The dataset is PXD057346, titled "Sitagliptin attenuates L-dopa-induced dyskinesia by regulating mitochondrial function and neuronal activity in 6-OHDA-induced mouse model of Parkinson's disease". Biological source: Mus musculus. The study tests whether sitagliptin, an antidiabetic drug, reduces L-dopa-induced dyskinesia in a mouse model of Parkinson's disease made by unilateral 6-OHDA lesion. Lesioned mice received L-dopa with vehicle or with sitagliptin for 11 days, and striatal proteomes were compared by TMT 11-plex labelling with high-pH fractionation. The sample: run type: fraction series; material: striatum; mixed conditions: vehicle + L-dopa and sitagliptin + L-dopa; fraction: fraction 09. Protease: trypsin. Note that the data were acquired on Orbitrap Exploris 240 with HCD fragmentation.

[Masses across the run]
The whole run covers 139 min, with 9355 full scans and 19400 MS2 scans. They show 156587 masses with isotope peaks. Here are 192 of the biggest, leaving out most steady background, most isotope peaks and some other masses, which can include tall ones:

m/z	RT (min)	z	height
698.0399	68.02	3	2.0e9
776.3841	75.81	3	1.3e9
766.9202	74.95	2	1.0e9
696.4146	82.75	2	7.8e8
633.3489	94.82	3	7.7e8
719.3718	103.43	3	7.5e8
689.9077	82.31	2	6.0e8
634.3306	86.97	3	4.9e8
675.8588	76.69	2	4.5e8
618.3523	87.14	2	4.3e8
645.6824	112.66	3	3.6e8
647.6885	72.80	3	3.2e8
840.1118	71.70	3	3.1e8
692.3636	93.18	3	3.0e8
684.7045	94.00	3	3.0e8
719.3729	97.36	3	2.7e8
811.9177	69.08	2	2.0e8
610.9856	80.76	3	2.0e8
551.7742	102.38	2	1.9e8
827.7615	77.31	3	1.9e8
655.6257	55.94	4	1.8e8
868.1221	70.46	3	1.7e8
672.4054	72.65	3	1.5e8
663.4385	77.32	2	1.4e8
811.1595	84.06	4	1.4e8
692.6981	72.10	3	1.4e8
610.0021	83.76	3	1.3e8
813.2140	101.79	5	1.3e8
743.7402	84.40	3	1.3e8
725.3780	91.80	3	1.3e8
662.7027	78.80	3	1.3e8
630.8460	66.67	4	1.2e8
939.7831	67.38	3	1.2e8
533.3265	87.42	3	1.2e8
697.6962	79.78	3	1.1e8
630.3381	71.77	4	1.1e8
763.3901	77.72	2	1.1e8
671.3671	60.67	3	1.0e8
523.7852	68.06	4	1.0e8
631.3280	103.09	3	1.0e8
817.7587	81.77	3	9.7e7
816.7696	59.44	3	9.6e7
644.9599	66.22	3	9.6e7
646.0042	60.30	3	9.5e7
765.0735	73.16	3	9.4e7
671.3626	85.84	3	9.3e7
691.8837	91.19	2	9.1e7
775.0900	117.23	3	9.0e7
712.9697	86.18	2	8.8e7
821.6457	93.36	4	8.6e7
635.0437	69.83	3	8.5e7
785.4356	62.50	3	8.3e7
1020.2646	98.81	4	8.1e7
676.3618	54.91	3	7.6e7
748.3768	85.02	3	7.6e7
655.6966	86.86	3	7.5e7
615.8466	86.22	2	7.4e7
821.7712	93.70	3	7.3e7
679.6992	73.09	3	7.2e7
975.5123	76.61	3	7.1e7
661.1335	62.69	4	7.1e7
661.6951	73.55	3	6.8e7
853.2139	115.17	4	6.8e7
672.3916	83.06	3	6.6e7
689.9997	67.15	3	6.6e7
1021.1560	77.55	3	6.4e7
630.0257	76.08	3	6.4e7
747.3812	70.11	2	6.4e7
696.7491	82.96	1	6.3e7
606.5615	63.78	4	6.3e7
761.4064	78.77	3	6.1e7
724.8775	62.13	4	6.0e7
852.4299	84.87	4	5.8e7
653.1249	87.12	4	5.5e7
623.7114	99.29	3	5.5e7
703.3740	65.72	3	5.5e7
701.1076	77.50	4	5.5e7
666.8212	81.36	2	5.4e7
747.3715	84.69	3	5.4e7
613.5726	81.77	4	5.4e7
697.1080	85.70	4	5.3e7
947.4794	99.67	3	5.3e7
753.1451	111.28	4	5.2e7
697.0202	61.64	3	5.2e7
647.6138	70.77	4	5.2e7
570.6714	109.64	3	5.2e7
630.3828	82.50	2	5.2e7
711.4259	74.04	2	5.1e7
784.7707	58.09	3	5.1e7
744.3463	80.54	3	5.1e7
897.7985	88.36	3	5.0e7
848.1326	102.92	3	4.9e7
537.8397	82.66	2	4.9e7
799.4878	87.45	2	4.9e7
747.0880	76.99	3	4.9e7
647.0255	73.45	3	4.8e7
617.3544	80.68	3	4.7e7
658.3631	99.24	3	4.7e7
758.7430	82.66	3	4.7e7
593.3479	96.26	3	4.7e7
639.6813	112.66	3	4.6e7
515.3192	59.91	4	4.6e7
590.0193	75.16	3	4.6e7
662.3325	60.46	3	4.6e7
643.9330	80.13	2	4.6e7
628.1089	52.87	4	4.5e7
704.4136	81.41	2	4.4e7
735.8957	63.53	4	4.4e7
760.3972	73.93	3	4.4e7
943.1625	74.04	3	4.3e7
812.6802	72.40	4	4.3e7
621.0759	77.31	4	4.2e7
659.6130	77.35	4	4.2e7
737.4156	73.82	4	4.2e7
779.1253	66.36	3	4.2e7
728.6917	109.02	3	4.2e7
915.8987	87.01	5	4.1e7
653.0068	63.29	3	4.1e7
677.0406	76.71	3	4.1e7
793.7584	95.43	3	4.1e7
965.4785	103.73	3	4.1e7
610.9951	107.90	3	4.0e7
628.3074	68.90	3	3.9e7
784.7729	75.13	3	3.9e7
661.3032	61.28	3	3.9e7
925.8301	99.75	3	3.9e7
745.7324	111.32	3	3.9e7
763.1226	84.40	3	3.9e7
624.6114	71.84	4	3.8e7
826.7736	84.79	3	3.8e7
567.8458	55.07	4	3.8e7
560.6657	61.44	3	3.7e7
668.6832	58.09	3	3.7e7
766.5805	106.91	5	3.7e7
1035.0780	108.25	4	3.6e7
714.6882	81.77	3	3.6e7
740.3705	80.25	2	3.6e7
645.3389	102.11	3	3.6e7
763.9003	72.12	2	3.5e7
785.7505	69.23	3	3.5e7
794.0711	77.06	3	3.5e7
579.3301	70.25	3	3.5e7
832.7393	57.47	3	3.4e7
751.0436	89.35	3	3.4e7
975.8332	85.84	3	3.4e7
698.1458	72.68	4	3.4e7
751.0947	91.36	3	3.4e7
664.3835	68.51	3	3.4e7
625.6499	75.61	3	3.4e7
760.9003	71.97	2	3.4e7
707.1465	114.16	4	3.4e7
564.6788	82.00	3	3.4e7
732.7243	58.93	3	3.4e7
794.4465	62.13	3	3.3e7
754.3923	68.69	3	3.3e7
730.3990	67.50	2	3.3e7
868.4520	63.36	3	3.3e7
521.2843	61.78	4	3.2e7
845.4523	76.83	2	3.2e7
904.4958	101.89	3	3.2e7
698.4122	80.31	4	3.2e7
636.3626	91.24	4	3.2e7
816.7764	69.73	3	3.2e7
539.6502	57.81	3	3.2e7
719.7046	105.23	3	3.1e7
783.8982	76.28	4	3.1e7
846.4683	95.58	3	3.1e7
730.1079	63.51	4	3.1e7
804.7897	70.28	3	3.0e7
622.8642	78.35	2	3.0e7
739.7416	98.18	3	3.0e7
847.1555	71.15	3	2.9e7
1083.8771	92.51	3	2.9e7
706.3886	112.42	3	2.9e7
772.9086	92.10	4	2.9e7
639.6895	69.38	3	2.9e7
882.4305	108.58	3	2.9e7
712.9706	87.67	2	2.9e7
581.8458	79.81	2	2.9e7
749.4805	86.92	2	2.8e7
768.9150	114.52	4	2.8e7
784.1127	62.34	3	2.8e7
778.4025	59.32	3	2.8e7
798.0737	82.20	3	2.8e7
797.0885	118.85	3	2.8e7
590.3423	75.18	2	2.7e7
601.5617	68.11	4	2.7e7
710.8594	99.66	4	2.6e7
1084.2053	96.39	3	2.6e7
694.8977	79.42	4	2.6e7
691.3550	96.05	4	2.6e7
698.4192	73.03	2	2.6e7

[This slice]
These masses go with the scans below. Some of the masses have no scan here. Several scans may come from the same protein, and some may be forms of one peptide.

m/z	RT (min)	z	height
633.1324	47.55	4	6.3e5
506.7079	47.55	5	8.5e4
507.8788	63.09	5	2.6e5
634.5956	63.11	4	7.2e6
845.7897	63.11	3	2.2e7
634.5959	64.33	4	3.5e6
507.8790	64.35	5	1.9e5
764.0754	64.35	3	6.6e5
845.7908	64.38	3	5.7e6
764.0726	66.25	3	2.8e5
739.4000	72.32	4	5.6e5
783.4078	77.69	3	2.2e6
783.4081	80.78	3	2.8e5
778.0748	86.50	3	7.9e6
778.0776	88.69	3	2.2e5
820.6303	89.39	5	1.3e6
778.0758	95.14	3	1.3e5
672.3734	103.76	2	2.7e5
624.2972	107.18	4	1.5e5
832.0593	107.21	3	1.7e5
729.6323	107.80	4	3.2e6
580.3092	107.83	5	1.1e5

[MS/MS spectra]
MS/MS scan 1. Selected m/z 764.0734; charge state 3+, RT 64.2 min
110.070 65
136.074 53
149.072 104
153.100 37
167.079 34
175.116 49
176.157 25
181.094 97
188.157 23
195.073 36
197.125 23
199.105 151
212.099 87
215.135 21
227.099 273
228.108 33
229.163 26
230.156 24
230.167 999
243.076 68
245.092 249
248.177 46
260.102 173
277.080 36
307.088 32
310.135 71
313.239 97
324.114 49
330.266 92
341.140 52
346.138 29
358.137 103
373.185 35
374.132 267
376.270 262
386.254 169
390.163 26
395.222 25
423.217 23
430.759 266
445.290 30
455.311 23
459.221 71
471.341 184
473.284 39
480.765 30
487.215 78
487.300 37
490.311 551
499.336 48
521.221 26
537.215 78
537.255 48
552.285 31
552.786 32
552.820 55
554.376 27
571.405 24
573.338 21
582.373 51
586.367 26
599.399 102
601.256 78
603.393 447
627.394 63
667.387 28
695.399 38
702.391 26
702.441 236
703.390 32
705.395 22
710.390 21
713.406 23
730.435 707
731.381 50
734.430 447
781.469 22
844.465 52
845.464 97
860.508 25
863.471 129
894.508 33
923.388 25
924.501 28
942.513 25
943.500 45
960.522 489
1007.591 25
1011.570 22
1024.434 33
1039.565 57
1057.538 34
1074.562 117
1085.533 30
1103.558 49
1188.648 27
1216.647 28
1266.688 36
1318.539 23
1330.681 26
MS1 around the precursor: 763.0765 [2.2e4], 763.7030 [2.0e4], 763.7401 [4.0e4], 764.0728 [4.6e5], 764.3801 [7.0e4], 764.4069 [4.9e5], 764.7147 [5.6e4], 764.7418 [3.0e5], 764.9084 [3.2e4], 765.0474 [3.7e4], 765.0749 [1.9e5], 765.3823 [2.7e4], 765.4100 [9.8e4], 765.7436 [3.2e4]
Top hit: MQLK(tmt)PM(ox)EINPEMLNK(tmt) 0.98
Protein: Ubiquitin carboxyl-terminal hydrolase isozyme L1 (Uchl1, Q9R0P9)
Fragment ions: cleaved tag (230.17), b2-NH3 (243.08), b2 (260.10), internal-NPE (341.14), internal-PEM (358.14), b3 (373.19), internal-PM(ox)E (374.13), y1 (376.27), internal-M(ox)EI (390.16), y2-NH3 (473.28), y6^2 (480.77), internal-PM(ox)EI (487.22), y2 (490.31), b7^2 (552.29), b7^2 isotope (552.79), y3-NH3 (586.37), internal-QLK(tmt) (599.40), internal-PM(ox)EIN (601.26), y3 (603.39), a4 (702.44), b4-NH3 (713.41), b4 (730.44), internal-K(tmt)PM(ox)E (731.38), y4 (734.43), y5-H2O (845.46), y5 (863.47), y6-H2O (942.51), y6-NH3 (943.50), y6 (960.52), b7-CH4SO (1039.57), y7-NH3 (1057.54), y7 (1074.56), b7 (1103.56), a8 (1188.65), b8 (1216.65), b9-CH4SO (1266.69), b9 (1330.68)

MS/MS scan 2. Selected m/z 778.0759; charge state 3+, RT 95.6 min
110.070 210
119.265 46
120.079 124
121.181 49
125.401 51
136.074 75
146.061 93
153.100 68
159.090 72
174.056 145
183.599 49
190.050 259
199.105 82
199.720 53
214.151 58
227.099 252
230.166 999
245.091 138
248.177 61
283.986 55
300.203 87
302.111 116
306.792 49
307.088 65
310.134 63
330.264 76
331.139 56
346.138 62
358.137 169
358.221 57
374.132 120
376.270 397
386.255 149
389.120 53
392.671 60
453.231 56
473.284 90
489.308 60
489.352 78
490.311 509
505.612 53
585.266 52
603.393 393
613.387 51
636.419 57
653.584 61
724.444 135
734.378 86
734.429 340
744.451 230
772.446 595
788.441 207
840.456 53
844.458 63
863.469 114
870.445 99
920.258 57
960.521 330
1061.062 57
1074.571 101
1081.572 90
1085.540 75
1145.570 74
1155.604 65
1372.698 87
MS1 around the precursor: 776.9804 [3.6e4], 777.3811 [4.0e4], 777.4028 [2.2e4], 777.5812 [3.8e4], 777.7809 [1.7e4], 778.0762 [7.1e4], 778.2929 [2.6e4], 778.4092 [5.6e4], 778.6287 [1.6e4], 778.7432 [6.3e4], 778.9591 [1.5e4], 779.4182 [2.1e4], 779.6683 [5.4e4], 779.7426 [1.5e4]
Relative to scan 1, the neutral mass is about 42.01 Da heavier. The peaks in common include that scan's y1, y2, y3, y4, y5, y6 and y7. Shifted by that mass: scan 1's b2 to 302.11, b4 to 772.45, b7 to 1145.57, b9 to 1372.70.
Top hit: (ac)-MQLK(tmt)PM(ox)EINPEMLNK(tmt) 0.95
Protein: Ubiquitin carboxyl-terminal hydrolase isozyme L1 (Uchl1, Q9R0P9)
Fragment ions: a1 (146.06), b1 (174.06), cleaved tag (230.17), b2 (302.11), internal-PEM (358.14), internal-PM(ox)E (374.13), y1 (376.27), y2-NH3 (473.28), y2 (490.31), y3 (603.39), y4 (734.43), a4 (744.45), b4 (772.45), y5 (863.47), y6 (960.52), y7 (1074.57), b7-CH4SO (1081.57), b7 (1145.57), b9 (1372.70)

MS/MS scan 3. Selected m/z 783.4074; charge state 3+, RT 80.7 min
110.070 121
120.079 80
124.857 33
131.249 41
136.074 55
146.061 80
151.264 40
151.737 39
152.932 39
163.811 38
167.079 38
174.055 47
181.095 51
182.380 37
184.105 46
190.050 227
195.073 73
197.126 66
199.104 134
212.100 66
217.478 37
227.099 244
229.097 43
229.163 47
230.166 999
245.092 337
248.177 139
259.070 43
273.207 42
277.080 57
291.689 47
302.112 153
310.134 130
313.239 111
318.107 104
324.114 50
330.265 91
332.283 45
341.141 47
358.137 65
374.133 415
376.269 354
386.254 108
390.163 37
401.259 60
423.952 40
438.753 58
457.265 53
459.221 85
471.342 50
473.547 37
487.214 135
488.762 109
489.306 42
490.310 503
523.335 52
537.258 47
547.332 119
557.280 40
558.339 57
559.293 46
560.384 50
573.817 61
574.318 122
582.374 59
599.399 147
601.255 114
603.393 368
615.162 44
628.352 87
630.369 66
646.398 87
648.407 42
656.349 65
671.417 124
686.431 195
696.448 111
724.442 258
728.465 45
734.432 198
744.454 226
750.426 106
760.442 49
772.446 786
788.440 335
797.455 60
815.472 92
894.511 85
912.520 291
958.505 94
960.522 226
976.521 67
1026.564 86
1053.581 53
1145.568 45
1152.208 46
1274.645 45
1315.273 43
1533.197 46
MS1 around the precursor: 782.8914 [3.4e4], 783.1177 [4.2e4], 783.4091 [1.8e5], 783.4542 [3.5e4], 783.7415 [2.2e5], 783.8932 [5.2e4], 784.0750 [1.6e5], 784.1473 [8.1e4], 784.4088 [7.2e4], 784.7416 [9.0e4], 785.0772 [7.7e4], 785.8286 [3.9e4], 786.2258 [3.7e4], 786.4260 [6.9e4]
Compared with scan 2, the neutral mass is about 15.99 Da heavier. Recurring here: that scan's b1, b2, b4, b7, y1, y2 and y3. Shifted by that mass: scan 2's y4 to 750.43, y6 to 976.52.
Top hit: (ac)-MQLK(tmt)PM(ox)EINPEM(ox)LNK(tmt) 0.85; else (ac)-M(ox)QLK(tmt)PMEINPEM(ox)LNK(tmt) 0.10
Protein: Ubiquitin carboxyl-terminal hydrolase isozyme L1 (Uchl1, Q9R0P9)
Fragment ions for the first candidate: a1 (146.06), b1 (174.06), cleaved tag (230.17), b2 (302.11), internal-NPE (341.14), internal-PM(ox)E (374.13), y1 (376.27), internal-M(ox)EI (390.16), internal-PM(ox)EI (487.21), y6^2 (488.76), y2 (490.31), internal-QLK(tmt) (599.40), internal-PM(ox)EIN (601.26), y3 (603.39), y4-CH4SO (686.43), internal-QLK(tmt)P (696.45), a4 (744.45), y4 (750.43), b4 (772.45), y5-CH4SO (815.47), y6-CH4SO (912.52), y6-H2O (958.51), y6 (976.52), y7-CH4SO (1026.56), b7 (1145.57)

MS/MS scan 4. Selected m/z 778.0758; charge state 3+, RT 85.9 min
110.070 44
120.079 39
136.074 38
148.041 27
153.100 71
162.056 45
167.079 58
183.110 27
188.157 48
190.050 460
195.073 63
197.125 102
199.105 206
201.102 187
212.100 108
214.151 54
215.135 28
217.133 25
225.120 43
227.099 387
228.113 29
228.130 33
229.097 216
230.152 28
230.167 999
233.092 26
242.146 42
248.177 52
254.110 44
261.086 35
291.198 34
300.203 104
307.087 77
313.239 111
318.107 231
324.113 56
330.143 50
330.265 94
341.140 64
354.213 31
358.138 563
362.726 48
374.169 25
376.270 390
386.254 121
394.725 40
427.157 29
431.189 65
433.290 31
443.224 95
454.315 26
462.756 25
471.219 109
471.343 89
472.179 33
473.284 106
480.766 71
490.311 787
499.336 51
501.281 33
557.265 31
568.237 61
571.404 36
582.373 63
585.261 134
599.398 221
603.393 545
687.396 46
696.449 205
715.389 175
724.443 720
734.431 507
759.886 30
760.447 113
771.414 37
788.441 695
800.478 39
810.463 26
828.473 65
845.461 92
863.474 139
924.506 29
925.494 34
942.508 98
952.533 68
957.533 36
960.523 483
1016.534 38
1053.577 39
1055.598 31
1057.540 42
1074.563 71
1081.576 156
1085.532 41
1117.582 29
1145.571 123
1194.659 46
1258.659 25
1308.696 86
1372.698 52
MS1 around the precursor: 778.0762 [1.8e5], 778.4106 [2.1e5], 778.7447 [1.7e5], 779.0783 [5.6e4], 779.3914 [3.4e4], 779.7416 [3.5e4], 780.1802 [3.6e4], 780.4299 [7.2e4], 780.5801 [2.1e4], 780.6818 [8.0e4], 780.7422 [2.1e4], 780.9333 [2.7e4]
Same precursor as scan 2, but 10 min earlier. A modification may sit on another residue here, which would move the fragments between the two sites. Recurring here: that scan's b9, y1, y2, y3, y4, y5, y6 and y7.
Top hit: (ac)-M(ox)QLK(tmt)PMEINPEMLNK(tmt) 0.99
Protein: Ubiquitin carboxyl-terminal hydrolase isozyme L1 (Uchl1, Q9R0P9)
Fragment ions: a1 (162.06), b1 (190.05), cleaved tag (230.17), b2-CH4SO (254.11), b2 (318.11), internal-NPE (341.14), internal-PME (358.14), internal-MEI (374.17), y1 (376.27), b4^2 (394.73), b3 (431.19), internal-PMEI (471.22), internal-NPEM (472.18), y2-NH3 (473.28), y6^2 (480.77), y2 (490.31), internal-PMEIN (585.26), internal-QLK(tmt) (599.40), y3 (603.39), internal-QLK(tmt)P (696.45), internal-K(tmt)PME (715.39), b4-CH4SO (724.44), y4 (734.43), a4 (760.45), b4-NH3 (771.41), b4 (788.44), y5-H2O (845.46), y5 (863.47), y6-H2O (942.51), b6-CH4SO (952.53), y6 (960.52), b6 (1016.53), y7-NH3 (1057.54), y7 (1074.56), b7-CH4SO (1081.58), a7 (1117.58), b7 (1145.57), b8-CH4SO (1194.66), b8 (1258.66), b9-CH4SO (1308.70), b9 (1372.70)

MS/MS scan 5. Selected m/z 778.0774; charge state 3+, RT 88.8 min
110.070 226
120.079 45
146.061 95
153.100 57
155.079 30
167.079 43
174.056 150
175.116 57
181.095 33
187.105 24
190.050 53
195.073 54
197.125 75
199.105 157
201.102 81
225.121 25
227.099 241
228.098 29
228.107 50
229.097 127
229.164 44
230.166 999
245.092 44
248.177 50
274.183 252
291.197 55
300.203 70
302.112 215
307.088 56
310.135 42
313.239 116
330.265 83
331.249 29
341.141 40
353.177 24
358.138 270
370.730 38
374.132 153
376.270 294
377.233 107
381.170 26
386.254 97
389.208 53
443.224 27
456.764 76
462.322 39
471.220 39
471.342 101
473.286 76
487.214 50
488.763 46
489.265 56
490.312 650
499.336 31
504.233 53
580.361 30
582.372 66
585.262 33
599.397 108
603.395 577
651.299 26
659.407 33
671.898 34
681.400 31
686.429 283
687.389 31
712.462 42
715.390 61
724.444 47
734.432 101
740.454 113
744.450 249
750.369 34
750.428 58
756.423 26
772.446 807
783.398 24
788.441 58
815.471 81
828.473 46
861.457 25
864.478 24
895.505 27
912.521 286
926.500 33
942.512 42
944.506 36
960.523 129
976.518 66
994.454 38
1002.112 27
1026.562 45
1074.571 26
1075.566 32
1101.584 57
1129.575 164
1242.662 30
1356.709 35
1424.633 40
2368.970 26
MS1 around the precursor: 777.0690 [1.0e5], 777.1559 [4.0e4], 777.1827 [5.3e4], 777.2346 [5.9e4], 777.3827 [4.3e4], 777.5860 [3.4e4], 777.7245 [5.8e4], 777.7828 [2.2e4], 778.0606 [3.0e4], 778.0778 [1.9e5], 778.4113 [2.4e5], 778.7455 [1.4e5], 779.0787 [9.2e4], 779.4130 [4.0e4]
The same precursor as scan 2, but 7 min earlier. A modification may sit on another residue here, which would move the fragments between the two sites. Recurring here: that scan's b1, b2, b4, y1, y2 and y3.
Top hit: (ac)-MQLK(tmt)PMEINPEM(ox)LNK(tmt) 0.99
Protein: Ubiquitin carboxyl-terminal hydrolase isozyme L1 (Uchl1, Q9R0P9)
Fragment ions: a1 (146.06), b1 (174.06), cleaved tag (230.17), b2 (302.11), internal-NPE (341.14), internal-PME (358.14), internal-PEM(ox) (374.13), y1 (376.27), y6-CH4SO^2 (456.76), internal-PMEI (471.22), y2-NH3 (473.29), internal-PEM(ox)L (487.21), y6^2 (488.76), y6^2 isotope (489.27), y2 (490.31), internal-PMEIN (585.26), internal-QLK(tmt) (599.40), y3 (603.40), y4-CH4SO (686.43), internal-K(tmt)PME (715.39), a4 (744.45), y4 (750.43), b4 (772.45), y5-CH4SO (815.47), y5-H2O (861.46), y6-CH4SO (912.52), y6 (976.52), y7-CH4SO (1026.56), a7 (1101.58), b7 (1129.58), b8 (1242.66), b9 (1356.71)

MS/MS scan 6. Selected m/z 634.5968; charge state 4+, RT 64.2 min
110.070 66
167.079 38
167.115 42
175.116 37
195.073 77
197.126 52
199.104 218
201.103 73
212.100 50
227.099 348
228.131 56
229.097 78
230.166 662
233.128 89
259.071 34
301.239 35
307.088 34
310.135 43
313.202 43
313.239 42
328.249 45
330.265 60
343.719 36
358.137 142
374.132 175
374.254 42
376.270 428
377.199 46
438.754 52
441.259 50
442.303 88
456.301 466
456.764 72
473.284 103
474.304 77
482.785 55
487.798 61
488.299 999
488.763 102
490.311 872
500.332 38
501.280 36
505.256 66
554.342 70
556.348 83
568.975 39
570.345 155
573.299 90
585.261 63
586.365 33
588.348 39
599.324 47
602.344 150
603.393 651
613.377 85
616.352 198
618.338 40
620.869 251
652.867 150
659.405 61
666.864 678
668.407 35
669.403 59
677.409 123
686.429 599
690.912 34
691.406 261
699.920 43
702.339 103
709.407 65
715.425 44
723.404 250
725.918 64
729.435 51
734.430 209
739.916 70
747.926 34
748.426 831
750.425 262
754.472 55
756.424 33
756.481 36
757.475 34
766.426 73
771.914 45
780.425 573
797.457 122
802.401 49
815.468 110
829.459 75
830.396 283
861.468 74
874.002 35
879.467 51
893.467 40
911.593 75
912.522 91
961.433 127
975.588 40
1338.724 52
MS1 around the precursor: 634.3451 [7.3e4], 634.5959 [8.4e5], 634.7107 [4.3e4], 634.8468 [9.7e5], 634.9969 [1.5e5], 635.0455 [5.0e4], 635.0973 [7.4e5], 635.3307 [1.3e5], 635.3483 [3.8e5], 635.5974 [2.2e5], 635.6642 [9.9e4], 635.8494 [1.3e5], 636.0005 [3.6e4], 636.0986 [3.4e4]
Compared with scan 1, this peptide measures about 245.16 Da heavier. Recurring here: that scan's y1, y2 and y3. Moved by the same mass: that scan's b2 to 505.26, b3 to 618.34, b4 to 975.59.
Top hit: (tmt)-M(ox)QLK(tmt)PMEINPEM(ox)LNK(tmt) 0.99
Protein: Ubiquitin carboxyl-terminal hydrolase isozyme L1 (Uchl1, Q9R0P9)
Fragment ions: cleaved tag (230.17), internal-PME (358.14), internal-PEM(ox) (374.13), y1 (376.27), b1 (377.20), b2-CH4SO (441.26), y6-CH4SO^2 (456.76), y2-NH3 (473.28), b4^2 (488.30), y6^2 (488.76), y2 (490.31), b2 (505.26), b3-CH4SO (554.34), internal-PMEIN (585.26), y3-NH3 (586.37), b6^2 (602.34), y3 (603.39), b3 (618.34), b7^2 (666.86), y4-CH4SO (686.43), b8^2 (723.40), y4 (750.43), b9-NH3^2 (771.91), b9^2 (780.43), y5-CH4SO (815.47), y5 (879.47), b11^2 (893.47), b4-CH4SO (911.59), y6-CH4SO (912.52), b4 (975.59)

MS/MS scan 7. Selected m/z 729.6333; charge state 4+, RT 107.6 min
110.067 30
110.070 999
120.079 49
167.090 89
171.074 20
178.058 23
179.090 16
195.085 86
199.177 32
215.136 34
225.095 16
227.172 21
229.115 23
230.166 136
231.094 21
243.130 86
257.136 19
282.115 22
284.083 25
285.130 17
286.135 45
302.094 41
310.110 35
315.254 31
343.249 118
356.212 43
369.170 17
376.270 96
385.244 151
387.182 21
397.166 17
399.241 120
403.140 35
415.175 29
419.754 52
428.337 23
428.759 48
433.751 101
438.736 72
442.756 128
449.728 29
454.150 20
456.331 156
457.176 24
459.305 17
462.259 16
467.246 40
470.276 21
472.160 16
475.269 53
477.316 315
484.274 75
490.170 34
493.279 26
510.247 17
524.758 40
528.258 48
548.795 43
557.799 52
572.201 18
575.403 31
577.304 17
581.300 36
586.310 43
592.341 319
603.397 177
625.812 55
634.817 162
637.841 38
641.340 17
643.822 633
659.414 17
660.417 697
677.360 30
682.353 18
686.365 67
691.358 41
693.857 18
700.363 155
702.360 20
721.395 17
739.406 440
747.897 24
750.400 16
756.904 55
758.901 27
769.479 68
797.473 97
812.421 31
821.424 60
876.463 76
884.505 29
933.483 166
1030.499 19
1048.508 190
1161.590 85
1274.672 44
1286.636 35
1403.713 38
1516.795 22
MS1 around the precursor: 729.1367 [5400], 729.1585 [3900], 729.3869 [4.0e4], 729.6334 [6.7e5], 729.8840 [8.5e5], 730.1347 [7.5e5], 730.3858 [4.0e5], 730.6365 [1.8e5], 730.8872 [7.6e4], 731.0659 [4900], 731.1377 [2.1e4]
Top hit: (tmt)-LLFGHSTEGDILELIDGHFDTK(tmt) 0.99
Protein: Enolase-phosphatase E1 (Enoph1, Q8BGB7)
Fragment ions: imm. H (110.07), imm. F (120.08), internal-GH-CO (167.09), internal-GH (195.09), internal-IL-CO (199.18), internal-LE-CO (215.14), internal-HS (225.10), internal-IL (227.17), internal-DI (229.12), cleaved tag (230.17), internal-TE (231.09), internal-LE (243.13), internal-HF-CO (257.14), internal-GHS (282.12), internal-EGD-H2O (284.08), internal-HF (285.13), internal-GDI (286.14), internal-EGD (302.09), internal-DGH (310.11), a1 (315.25), b1 (343.25), internal-ILE (356.21), y1 (376.27), b5^2 (399.24), internal-TEGD (403.14), internal-EGDI (415.18), a2 (428.34), b6-H2O^2 (433.75), y5^2 (438.74), b6^2 (442.76), b2 (456.33), internal-DGHF (457.18), y2-H2O (459.31), y6^2 (467.25), y2 (477.32), b7-H2O^2 (484.27), b7^2 (493.28), y7^2 (524.76), b8-H2O^2 (548.80), b8^2 (557.80), a3 (575.40), b9-H2O^2 (577.30), y8^2 (581.30), b9^2 (586.31), y3 (592.34), b3 (603.40), b10-H2O^2 (634.82), y9^2 (637.84), b10^2 (643.82), b4 (660.42), b11-H2O^2 (691.36), b11^2 (700.36), y10^2 (702.36), y4-H2O (721.40), y4 (739.41), b12-H2O^2 (747.90), b12^2 (756.90), y11^2 (758.90), a5 (769.48), b5 (797.47), b13-H2O^2 (812.42), b13^2 (821.42), y5 (876.46), b6 (884.51), y6 (933.48), y7-H2O (1030.50), y7 (1048.51), y8 (1161.59), y9 (1274.67), b10 (1286.64), y10 (1403.71), y11 (1516.80)

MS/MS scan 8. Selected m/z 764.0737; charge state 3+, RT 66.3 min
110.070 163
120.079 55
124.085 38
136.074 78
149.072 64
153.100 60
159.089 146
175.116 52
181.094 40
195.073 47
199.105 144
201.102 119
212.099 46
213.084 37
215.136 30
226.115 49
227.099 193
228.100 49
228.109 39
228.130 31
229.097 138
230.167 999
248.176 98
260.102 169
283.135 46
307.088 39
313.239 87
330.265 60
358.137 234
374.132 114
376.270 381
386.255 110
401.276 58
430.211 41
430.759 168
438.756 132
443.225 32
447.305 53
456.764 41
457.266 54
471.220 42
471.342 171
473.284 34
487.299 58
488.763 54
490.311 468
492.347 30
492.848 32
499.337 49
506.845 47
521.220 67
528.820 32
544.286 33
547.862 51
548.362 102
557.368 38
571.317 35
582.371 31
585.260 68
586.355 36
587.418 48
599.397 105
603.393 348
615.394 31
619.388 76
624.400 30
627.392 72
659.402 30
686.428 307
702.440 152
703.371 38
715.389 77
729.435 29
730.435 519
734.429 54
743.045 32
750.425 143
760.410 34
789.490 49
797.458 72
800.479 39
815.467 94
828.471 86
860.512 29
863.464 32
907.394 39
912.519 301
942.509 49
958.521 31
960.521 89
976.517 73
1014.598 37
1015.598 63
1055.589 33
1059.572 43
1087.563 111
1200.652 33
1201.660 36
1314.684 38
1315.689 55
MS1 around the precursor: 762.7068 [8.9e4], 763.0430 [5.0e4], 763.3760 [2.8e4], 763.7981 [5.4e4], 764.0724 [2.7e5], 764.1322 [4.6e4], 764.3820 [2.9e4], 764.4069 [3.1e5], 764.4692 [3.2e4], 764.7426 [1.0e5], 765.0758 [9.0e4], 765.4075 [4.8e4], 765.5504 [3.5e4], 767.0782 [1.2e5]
Same precursor as scan 1, but 2 min later. A modification may sit on another residue here, which would move the fragments between the two sites. The peaks in common include scan 1's b2, b4, y1, y2 and y3.
Top hit: MQLK(tmt)PMEINPEM(ox)LNK(tmt) 0.95; else MQLK(tmt)PMEINP(ox)EMLNK(tmt) 0.05
Protein: Ubiquitin carboxyl-terminal hydrolase isozyme L1 (Uchl1, Q9R0P9)
Fragment ions for the first candidate: cleaved tag (230.17), b2 (260.10), internal-PME (358.14), internal-PEM(ox) (374.13), y1 (376.27), y6-CH4SO^2 (456.76), internal-PMEI (471.22), y2-NH3 (473.28), y6^2 (488.76), y2 (490.31), b7^2 (544.29), internal-PMEIN (585.26), internal-QLK(tmt) (599.40), y3 (603.39), y4-CH4SO (686.43), a4 (702.44), internal-K(tmt)PME (715.39), b4 (730.44), y4 (750.43), y5-CH4SO (815.47), y6-CH4SO (912.52), b6 (958.52), y6 (976.52), a7 (1059.57), b7 (1087.56), b8 (1200.65), b8 isotope (1201.66), b9 (1314.68), b9 isotope (1315.69)

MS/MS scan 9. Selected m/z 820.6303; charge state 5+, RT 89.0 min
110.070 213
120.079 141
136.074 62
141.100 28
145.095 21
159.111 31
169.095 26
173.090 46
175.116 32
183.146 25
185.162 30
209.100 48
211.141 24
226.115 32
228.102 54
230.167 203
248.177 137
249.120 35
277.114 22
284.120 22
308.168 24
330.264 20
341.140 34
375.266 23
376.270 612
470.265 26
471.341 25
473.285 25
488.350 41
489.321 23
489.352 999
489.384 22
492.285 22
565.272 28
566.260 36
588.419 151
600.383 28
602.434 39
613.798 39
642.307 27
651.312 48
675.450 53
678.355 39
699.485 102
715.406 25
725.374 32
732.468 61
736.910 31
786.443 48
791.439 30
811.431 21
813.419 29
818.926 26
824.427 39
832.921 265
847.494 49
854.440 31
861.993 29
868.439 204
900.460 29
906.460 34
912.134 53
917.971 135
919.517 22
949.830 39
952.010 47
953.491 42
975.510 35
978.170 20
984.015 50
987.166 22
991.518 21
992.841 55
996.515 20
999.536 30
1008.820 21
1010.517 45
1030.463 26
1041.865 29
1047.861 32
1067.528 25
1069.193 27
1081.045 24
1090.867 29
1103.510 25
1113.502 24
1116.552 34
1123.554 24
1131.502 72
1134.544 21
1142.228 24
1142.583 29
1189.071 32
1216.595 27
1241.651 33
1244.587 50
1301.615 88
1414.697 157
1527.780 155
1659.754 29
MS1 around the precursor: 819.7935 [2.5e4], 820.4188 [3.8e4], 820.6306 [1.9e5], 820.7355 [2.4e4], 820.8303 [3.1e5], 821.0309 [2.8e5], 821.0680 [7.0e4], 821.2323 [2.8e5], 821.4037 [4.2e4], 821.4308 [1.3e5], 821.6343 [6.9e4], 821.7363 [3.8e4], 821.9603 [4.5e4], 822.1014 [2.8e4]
Top hit: (tmt)-QTIGN(-nh3)SC(cam)GTIGLIHAVANNQDK(tmt)LEFEDGSVLK(tmt) 0.50; else (tmt)-Q(-nh3)TIGNSC(cam)GTIGLIHAVANNQDK(tmt)LEFEDGSVLK(tmt) 0.20; else anything else 0.30
Protein: Ubiquitin carboxyl-terminal hydrolase isozyme L1 (Uchl1, Q9R0P9), if the peptide is right
Fragment ions for the first candidate: imm. H (110.07), imm. F (120.08), internal-HA (209.10), cleaved tag (230.17), internal-EF-CO (249.12), internal-EF (277.11), internal-HAV (308.17), y1 (376.27), y2-H2O (471.34), internal-DK(tmt) (473.29), y2 (489.35), y3 (588.42), internal-K(tmt)LE (600.38), y4 (675.45), internal-DK(tmt)LE (715.41), y5 (732.47), b6 (813.42), b14^2 (832.92), y6 (847.49), y11^2 (861.99), b15^2 (868.44), b22^3 (912.13), b16^2 (917.97), b23^3 (949.83), b17^2 (953.49), b24^3 (992.84), b18^2 (1010.52), b8 (1030.46), b25^3 (1041.87), b19^2 (1067.53), a9 (1103.51), b9-H2O (1113.50), b9 (1131.50), b28^3 (1142.23), b21^2 (1189.07), a10 (1216.60), b10 (1244.59), b11 (1301.62), b12 (1414.70), b13 (1527.78)

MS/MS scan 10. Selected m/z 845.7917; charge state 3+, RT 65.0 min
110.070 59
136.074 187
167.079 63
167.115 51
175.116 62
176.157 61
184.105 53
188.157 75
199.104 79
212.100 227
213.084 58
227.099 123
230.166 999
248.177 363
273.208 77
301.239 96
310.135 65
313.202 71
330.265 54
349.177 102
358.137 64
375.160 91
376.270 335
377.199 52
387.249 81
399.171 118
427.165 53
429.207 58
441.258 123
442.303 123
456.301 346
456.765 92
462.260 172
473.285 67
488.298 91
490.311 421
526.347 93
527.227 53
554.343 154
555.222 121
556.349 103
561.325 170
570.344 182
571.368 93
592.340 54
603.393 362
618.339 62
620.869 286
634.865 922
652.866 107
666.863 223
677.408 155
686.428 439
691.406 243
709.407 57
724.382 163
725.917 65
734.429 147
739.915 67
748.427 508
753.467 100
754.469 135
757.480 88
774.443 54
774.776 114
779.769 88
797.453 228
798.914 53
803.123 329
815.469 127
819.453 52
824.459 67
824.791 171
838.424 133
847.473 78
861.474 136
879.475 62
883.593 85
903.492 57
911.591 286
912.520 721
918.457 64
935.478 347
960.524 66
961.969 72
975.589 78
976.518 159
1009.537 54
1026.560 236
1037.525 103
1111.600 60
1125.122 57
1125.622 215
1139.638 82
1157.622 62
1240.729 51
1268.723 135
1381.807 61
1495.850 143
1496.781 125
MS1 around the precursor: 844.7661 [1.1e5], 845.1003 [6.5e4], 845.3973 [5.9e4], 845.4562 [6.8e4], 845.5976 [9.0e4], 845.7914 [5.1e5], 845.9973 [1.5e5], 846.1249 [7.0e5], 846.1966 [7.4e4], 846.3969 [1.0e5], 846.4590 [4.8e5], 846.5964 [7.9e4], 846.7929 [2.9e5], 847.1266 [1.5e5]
Same neutral mass as scan 6, in a different charge state. The peaks in common include that scan's b3, b4, b4^2, b7^2, y1, y2, y3 and y5.
Top hit: (tmt)-M(ox)QLK(tmt)PMEINPEM(ox)LNK(tmt) 0.60; else (tmt)-M(ox)QLK(tmt)PM(ox)EINPEMLNK(tmt) 0.30
Protein: Ubiquitin carboxyl-terminal hydrolase isozyme L1 (Uchl1, Q9R0P9)
Fragment ions for the first candidate: cleaved tag (230.17), y1 (376.27), b1 (377.20), b2-CH4SO (441.26), y2-NH3 (473.29), b4^2 (488.30), y2 (490.31), b3-CH4SO (554.34), y3 (603.39), b3 (618.34), b7^2 (666.86), y4-CH4SO (686.43), y5-CH4SO (815.47), prec-CH4SO^3 (824.46), prec-CH4SO^3 isotope (824.79), y5 (879.48), b4-CH4SO (911.59), y6-CH4SO (912.52), b4 (975.59), y6 (976.52), y7-CH4SO (1026.56), y8-CH4SO (1139.64), b7-CH4SO (1268.72), b8-CH4SO (1381.81), b9-CH4SO (1495.85), y11-CH4SO (1496.78)

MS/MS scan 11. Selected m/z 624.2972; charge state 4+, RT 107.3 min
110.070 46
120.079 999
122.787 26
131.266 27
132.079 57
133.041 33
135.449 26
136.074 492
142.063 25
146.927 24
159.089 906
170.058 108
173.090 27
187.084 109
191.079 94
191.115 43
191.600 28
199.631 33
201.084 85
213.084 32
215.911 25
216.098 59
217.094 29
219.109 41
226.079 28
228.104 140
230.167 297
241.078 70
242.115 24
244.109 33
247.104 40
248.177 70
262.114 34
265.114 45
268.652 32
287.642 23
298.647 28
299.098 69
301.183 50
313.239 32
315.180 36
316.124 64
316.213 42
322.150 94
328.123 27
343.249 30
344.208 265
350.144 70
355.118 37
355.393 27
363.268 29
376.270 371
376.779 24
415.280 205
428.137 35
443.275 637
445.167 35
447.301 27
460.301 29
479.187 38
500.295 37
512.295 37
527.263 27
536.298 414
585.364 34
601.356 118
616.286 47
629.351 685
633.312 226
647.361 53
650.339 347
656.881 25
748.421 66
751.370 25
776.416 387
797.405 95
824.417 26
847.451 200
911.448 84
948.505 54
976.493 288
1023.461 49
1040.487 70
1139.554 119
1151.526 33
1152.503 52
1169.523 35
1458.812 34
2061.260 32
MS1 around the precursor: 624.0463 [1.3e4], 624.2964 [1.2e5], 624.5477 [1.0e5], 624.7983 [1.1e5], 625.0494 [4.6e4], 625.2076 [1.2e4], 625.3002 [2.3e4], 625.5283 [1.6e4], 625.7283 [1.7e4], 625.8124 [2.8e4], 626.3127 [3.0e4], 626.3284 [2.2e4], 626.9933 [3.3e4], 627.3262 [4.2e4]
Top hit: (tmt)-NVWFAEYWEENFNC(cam)K(tmt) 0.99
Protein: Metabotropic glutamate receptor 7 (Grm7, Q68ED2)
Fragment ions: imm. F (120.08), imm. C(cam) (133.04), imm. Y (136.07), imm. W (159.09), internal-AE-CO (173.09), internal-FA-CO (191.12), internal-AE (201.08), internal-FA (219.11), cleaved tag (230.17), internal-NF (262.11), y2^2 (268.65), internal-WE (316.12), a1 (316.21), internal-YW-CO (322.15), b1 (344.21), internal-YW (350.14), y1 (376.27), a2 (415.28), b2 (443.28), internal-WEE (445.17), internal-EYW (479.19), y2 (536.30), a3 (601.36), b3 (629.35), y3-NH3 (633.31), y3 (650.34), a4 (748.42), b4 (776.42), y4 (797.41), b5 (847.45), y5 (911.45), a6 (948.51), b6 (976.49), y6-NH3 (1023.46), y6 (1040.49), b7 (1139.55), y7-H2O (1151.53), y7-NH3 (1152.50), y7 (1169.52)

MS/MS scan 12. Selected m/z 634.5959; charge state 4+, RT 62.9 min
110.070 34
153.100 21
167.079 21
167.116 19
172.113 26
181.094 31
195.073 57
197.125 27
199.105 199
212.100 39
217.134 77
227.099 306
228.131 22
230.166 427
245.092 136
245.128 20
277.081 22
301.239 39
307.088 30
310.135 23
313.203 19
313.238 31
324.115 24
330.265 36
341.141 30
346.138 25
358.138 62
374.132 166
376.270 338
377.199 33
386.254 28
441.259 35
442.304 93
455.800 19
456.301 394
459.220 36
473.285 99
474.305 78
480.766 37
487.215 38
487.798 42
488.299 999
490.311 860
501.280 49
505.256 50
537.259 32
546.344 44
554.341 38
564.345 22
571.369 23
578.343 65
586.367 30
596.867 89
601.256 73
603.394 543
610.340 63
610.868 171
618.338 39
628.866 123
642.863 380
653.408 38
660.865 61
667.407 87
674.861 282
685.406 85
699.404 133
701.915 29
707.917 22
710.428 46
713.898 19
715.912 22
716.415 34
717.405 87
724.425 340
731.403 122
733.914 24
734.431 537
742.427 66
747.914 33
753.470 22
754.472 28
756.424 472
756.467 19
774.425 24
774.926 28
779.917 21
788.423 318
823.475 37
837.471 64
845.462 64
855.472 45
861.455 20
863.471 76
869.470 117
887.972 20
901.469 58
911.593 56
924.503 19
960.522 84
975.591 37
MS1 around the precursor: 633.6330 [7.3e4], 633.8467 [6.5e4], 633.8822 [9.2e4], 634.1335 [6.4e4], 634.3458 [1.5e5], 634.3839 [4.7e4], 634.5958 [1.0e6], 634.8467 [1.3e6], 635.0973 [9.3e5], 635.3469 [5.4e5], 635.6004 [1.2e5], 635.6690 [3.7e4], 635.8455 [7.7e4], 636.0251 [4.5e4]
Same precursor as scan 6. A modification may sit on another residue here, which would move the fragments between the two sites. Recurring here: scan 6's b1, b2, b3, b4, b4^2, y1, y2 and y3.
Top hit: (tmt)-M(ox)QLK(tmt)PM(ox)EINPEMLNK(tmt) 0.99
Protein: Ubiquitin carboxyl-terminal hydrolase isozyme L1 (Uchl1, Q9R0P9)
Fragment ions: internal-PE-CO (199.11), internal-NP (212.10), internal-ML-CO (217.13), internal-PE (227.10), internal-IN (228.13), cleaved tag (230.17), internal-PM(ox) (245.09), internal-ML (245.13), internal-M(ox)E (277.08), internal-NPE (341.14), internal-PEM (358.14), internal-PM(ox)E (374.13), y1 (376.27), b1 (377.20), b2-CH4SO (441.26), y2-NH3 (473.29), y6^2 (480.77), internal-PM(ox)EI (487.22), b4^2 (488.30), y2 (490.31), b2 (505.26), b3-CH4SO (554.34), y3-NH3 (586.37), internal-PM(ox)EIN (601.26), y3 (603.39), b6^2 (610.34), b3 (618.34), b7^2 (674.86), y4-NH3 (717.41), b8^2 (731.40), y4 (734.43), b9-NH3^2 (779.92), b9^2 (788.42), y5-H2O (845.46), y5 (863.47), b11^2 (901.47), b4-CH4SO (911.59), y6 (960.52), b4 (975.59)

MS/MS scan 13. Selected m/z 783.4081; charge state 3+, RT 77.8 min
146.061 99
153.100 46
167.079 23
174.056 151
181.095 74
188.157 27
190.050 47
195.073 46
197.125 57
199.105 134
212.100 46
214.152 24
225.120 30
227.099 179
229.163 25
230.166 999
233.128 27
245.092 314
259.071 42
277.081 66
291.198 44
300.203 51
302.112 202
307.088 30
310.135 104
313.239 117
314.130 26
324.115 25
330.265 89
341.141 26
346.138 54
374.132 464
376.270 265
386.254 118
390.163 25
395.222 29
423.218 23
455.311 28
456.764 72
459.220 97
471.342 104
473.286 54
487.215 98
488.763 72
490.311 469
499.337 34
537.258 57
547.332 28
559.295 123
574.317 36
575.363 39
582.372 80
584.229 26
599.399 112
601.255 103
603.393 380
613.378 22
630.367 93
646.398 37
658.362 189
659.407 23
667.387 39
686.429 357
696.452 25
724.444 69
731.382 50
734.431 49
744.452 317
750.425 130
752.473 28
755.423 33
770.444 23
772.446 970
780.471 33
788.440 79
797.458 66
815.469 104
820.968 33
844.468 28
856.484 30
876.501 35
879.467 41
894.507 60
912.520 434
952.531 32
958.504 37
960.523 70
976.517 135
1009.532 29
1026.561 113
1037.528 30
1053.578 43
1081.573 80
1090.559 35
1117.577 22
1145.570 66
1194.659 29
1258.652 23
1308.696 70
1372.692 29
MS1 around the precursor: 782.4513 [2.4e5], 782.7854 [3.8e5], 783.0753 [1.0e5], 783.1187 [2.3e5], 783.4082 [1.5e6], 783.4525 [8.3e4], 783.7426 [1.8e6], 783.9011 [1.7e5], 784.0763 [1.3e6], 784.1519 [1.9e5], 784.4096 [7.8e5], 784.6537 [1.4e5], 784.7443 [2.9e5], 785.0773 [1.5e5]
The same precursor as scan 3, but 3 min earlier. The peaks in common include that scan's b4, b7, y1, y2, y3, y4, y6 and y6^2.
Top hit: (ac)-MQLK(tmt)PM(ox)EINPEM(ox)LNK(tmt) 0.99
Protein: Ubiquitin carboxyl-terminal hydrolase isozyme L1 (Uchl1, Q9R0P9)
Fragment ions: a1 (146.06), b1 (174.06), cleaved tag (230.17), b2 (302.11), internal-NPE (341.14), internal-PM(ox)E (374.13), y1 (376.27), internal-M(ox)EI (390.16), y6-CH4SO^2 (456.76), y2-NH3 (473.29), internal-PM(ox)EI (487.22), y6^2 (488.76), y2 (490.31), internal-QLK(tmt) (599.40), internal-PM(ox)EIN (601.26), y3 (603.39), y4-CH4SO (686.43), internal-QLK(tmt)P (696.45), internal-K(tmt)PM(ox)E (731.38), a4 (744.45), y4 (750.43), b4-NH3 (755.42), b4 (772.45), y5-CH4SO (815.47), y5 (879.47), y6-CH4SO (912.52), b6-CH4SO (952.53), y6-H2O (958.50), y6 (976.52), y7-CH4SO (1026.56), b7-CH4SO (1081.57), y7 (1090.56), a7 (1117.58), b7 (1145.57), b8-CH4SO (1194.66), b8 (1258.65), b9-CH4SO (1308.70), b9 (1372.69)

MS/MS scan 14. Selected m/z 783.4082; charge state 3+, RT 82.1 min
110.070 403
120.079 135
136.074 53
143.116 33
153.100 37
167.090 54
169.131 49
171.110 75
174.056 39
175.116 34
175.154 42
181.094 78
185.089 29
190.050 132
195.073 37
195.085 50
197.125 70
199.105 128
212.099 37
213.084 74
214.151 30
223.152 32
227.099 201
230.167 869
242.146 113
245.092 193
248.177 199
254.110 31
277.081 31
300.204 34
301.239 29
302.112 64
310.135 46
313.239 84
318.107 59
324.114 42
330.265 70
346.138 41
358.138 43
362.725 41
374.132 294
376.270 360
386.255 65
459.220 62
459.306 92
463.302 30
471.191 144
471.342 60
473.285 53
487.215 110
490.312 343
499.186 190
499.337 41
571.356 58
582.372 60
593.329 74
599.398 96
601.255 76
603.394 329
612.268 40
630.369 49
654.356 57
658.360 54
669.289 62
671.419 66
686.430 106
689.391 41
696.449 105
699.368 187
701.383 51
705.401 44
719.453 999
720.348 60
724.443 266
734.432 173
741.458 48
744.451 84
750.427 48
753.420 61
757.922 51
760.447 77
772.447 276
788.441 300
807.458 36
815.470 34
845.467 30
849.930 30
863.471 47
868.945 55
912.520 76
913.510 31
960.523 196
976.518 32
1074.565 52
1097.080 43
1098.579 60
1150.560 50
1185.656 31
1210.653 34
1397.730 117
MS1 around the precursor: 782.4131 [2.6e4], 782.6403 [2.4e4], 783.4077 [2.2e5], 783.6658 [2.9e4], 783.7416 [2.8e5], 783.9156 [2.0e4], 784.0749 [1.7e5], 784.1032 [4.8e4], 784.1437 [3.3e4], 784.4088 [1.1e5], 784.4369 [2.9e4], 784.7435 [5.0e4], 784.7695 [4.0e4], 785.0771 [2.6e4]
Same precursor as scan 13, but 4 min later. A modification may sit on another residue here, which would move the fragments between the two sites. Recurring here: that scan's y1, y2 and y3.
Top hit: (ac)-M(ox)QLK(tmt)PM(ox)EINPEMLNK(tmt) 0.99
Protein: Ubiquitin carboxyl-terminal hydrolase isozyme L1 (Uchl1, Q9R0P9)
Fragment ions: b1 (190.05), cleaved tag (230.17), b2-CH4SO (254.11), b2 (318.11), y1 (376.27), y2-NH3 (473.29), y2 (490.31), y3 (603.39), b4-CH4SO (724.44), y4 (734.43), a4 (760.45), b4 (788.44), y5-H2O (845.47), y5 (863.47), y6 (960.52), y7 (1074.57), b8-CH4SO (1210.65)

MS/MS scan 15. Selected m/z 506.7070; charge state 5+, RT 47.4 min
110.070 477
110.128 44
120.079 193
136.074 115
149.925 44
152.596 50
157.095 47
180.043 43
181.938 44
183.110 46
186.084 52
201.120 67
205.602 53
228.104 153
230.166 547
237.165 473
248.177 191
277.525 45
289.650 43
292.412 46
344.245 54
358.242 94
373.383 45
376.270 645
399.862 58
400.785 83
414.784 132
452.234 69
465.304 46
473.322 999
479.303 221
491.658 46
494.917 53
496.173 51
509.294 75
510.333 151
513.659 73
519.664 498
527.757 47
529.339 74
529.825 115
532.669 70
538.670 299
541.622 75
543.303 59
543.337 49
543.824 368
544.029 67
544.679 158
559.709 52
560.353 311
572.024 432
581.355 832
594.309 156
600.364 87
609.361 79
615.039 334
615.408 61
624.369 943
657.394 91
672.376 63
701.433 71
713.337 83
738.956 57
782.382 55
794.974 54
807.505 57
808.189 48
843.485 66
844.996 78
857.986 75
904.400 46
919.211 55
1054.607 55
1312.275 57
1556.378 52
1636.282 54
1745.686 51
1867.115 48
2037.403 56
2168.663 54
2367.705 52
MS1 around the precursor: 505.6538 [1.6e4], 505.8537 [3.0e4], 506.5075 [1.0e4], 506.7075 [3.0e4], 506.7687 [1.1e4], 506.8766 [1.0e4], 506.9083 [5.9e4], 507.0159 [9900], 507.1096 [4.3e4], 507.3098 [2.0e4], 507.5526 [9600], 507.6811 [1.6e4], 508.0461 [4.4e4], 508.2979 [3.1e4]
Top hit: (tmt)-K(tmt)QIEELK(tmt)GQEVSPK(tmt) 0.99
Protein: Ubiquitin carboxyl-terminal hydrolase isozyme L1 (Uchl1, Q9R0P9)
Fragment ions: internal-GQ (186.08), cleaved tag (230.17), y2^2 (237.17), b2^2 (358.24), y1 (376.27), b3^2 (414.78), y2 (473.32), b4^2 (479.30), b7^3 (519.66), b8^3 (538.67), internal-K(tmt)GQ (543.34), b5^2 (543.82), y3 (560.35), b9^3 (581.36), b6^2 (600.36), b10^3 (624.37), b11^3 (657.39), internal-K(tmt)GQE (672.38), b8^2 (807.51)

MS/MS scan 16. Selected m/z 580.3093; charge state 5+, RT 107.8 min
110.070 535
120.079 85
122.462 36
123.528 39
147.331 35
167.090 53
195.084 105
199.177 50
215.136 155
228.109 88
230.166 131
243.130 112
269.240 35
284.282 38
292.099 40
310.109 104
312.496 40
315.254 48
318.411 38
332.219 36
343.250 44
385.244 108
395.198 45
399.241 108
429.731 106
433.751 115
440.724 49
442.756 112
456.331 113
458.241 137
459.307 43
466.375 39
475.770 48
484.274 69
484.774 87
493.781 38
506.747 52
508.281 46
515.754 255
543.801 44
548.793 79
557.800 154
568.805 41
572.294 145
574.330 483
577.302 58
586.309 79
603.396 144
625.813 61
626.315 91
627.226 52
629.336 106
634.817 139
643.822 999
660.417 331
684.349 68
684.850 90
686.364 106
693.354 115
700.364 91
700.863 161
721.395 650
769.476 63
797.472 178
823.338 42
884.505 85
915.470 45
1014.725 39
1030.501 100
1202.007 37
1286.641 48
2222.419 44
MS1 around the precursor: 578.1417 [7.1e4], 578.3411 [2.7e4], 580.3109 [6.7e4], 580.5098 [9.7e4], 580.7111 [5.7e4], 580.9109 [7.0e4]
Compared with scan 7, the neutral mass is about 17.99 Da lighter. Recurring here: scan 7's b5^2, b6, b6^2, b8^2, b9^2, b10, b10^2 and b11^2. Shifted by that mass, divided by the ion's charge: scan 7's y4 to 721.40, y5^2 to 429.73, y6 to 915.47, y6^2 to 458.24, y7 to 1030.50.
Top hit: (tmt)-LLFGHSTEGDILELIDGHFDT(-h2o)K(tmt) 0.85; else (tmt)-LLFGHSTEGDILELIDGHFD(-h2o)TK(tmt) 0.05
Protein: Enolase-phosphatase E1 (Enoph1, Q8BGB7)
Fragment ions for the first candidate: imm. H (110.07), imm. F (120.08), internal-GH-CO (167.09), internal-GH (195.08), internal-LE-CO (215.14), cleaved tag (230.17), internal-LE (243.13), internal-DGH (310.11), a1 (315.25), b1 (343.25), b5^2 (399.24), y5^2 (429.73), b6-H2O^2 (433.75), b6^2 (442.76), b2 (456.33), y6^2 (458.24), y2 (459.31), b7-H2O^2 (484.27), y7-H2O^2 (506.75), y7^2 (515.75), b8-H2O^2 (548.79), b8^2 (557.80), y8^2 (572.29), y3 (574.33), b9-H2O^2 (577.30), b9^2 (586.31), b3 (603.40), b10-H2O^2 (634.82), b10^2 (643.82), b4 (660.42), y10-H2O^2 (684.35), y10-H2O^2 isotope (684.85), y10^2 (693.35), b11^2 (700.36), y4 (721.40), a5 (769.48), b5 (797.47), b6 (884.51), y6 (915.47), y7 (1030.50), b10 (1286.64)

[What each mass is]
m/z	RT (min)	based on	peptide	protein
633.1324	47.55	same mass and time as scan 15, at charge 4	(tmt)-K(tmt)QIEELK(tmt)GQEVSPK(tmt)	Uchl1
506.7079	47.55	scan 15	(tmt)-K(tmt)QIEELK(tmt)GQEVSPK(tmt)	Uchl1
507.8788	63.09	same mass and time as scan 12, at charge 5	(tmt)-M(ox)QLK(tmt)PM(ox)EINPEMLNK(tmt)	Uchl1
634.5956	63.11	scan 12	(tmt)-M(ox)QLK(tmt)PM(ox)EINPEMLNK(tmt)	Uchl1
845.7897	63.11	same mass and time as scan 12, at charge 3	(tmt)-M(ox)QLK(tmt)PM(ox)EINPEMLNK(tmt)	Uchl1
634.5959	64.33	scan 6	(tmt)-M(ox)QLK(tmt)PMEINPEM(ox)LNK(tmt)	Uchl1
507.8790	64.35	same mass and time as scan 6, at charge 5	(tmt)-M(ox)QLK(tmt)PMEINPEM(ox)LNK(tmt)	Uchl1
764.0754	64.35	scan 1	MQLK(tmt)PM(ox)EINPEMLNK(tmt)	Uchl1
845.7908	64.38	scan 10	(tmt)-M(ox)QLK(tmt)PMEINPEM(ox)LNK(tmt) (site uncertain)	Uchl1
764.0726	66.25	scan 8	MQLK(tmt)PMEINPEM(ox)LNK(tmt) (site uncertain)	Uchl1
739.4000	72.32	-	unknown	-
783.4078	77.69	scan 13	(ac)-MQLK(tmt)PM(ox)EINPEM(ox)LNK(tmt)	Uchl1
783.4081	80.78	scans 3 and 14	(ac)-M(ox)QLK(tmt)PM(ox)EINPEMLNK(tmt)	Uchl1
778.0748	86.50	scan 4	(ac)-M(ox)QLK(tmt)PMEINPEMLNK(tmt)	Uchl1
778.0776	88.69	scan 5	(ac)-MQLK(tmt)PMEINPEM(ox)LNK(tmt)	Uchl1
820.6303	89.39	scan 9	(tmt)-QTIGN(-nh3)SC(cam)GTIGLIHAVANNQDK(tmt)LEFEDGSVLK(tmt) (uncertain)	Uchl1, if the peptide is right
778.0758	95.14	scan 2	(ac)-MQLK(tmt)PM(ox)EINPEMLNK(tmt)	Uchl1
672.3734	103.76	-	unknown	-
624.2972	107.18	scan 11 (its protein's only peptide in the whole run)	(tmt)-NVWFAEYWEENFNC(cam)K(tmt)	Grm7 (rests on one peptide)
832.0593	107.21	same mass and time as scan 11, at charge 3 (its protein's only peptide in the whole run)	(tmt)-NVWFAEYWEENFNC(cam)K(tmt)	Grm7 (rests on one peptide)
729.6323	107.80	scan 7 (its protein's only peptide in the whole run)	(tmt)-LLFGHSTEGDILELIDGHFDTK(tmt)	Enoph1 (rests on one peptide)
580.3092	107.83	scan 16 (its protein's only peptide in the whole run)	(tmt)-LLFGHSTEGDILELIDGHFDT(-h2o)K(tmt) (site uncertain)	Enoph1 (rests on one peptide)

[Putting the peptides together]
- Scans 1, 2, 3, 4, 5, 6, 8, 10, 12, 13, 14 and 15: 2 peptides of Ubiquitin carboxyl-terminal hydrolase isozyme L1 (Uchl1, Q9R0P9). These scans cover residues 1-15 and 65-78 of its 223 residues. Scan 9 may belong here too.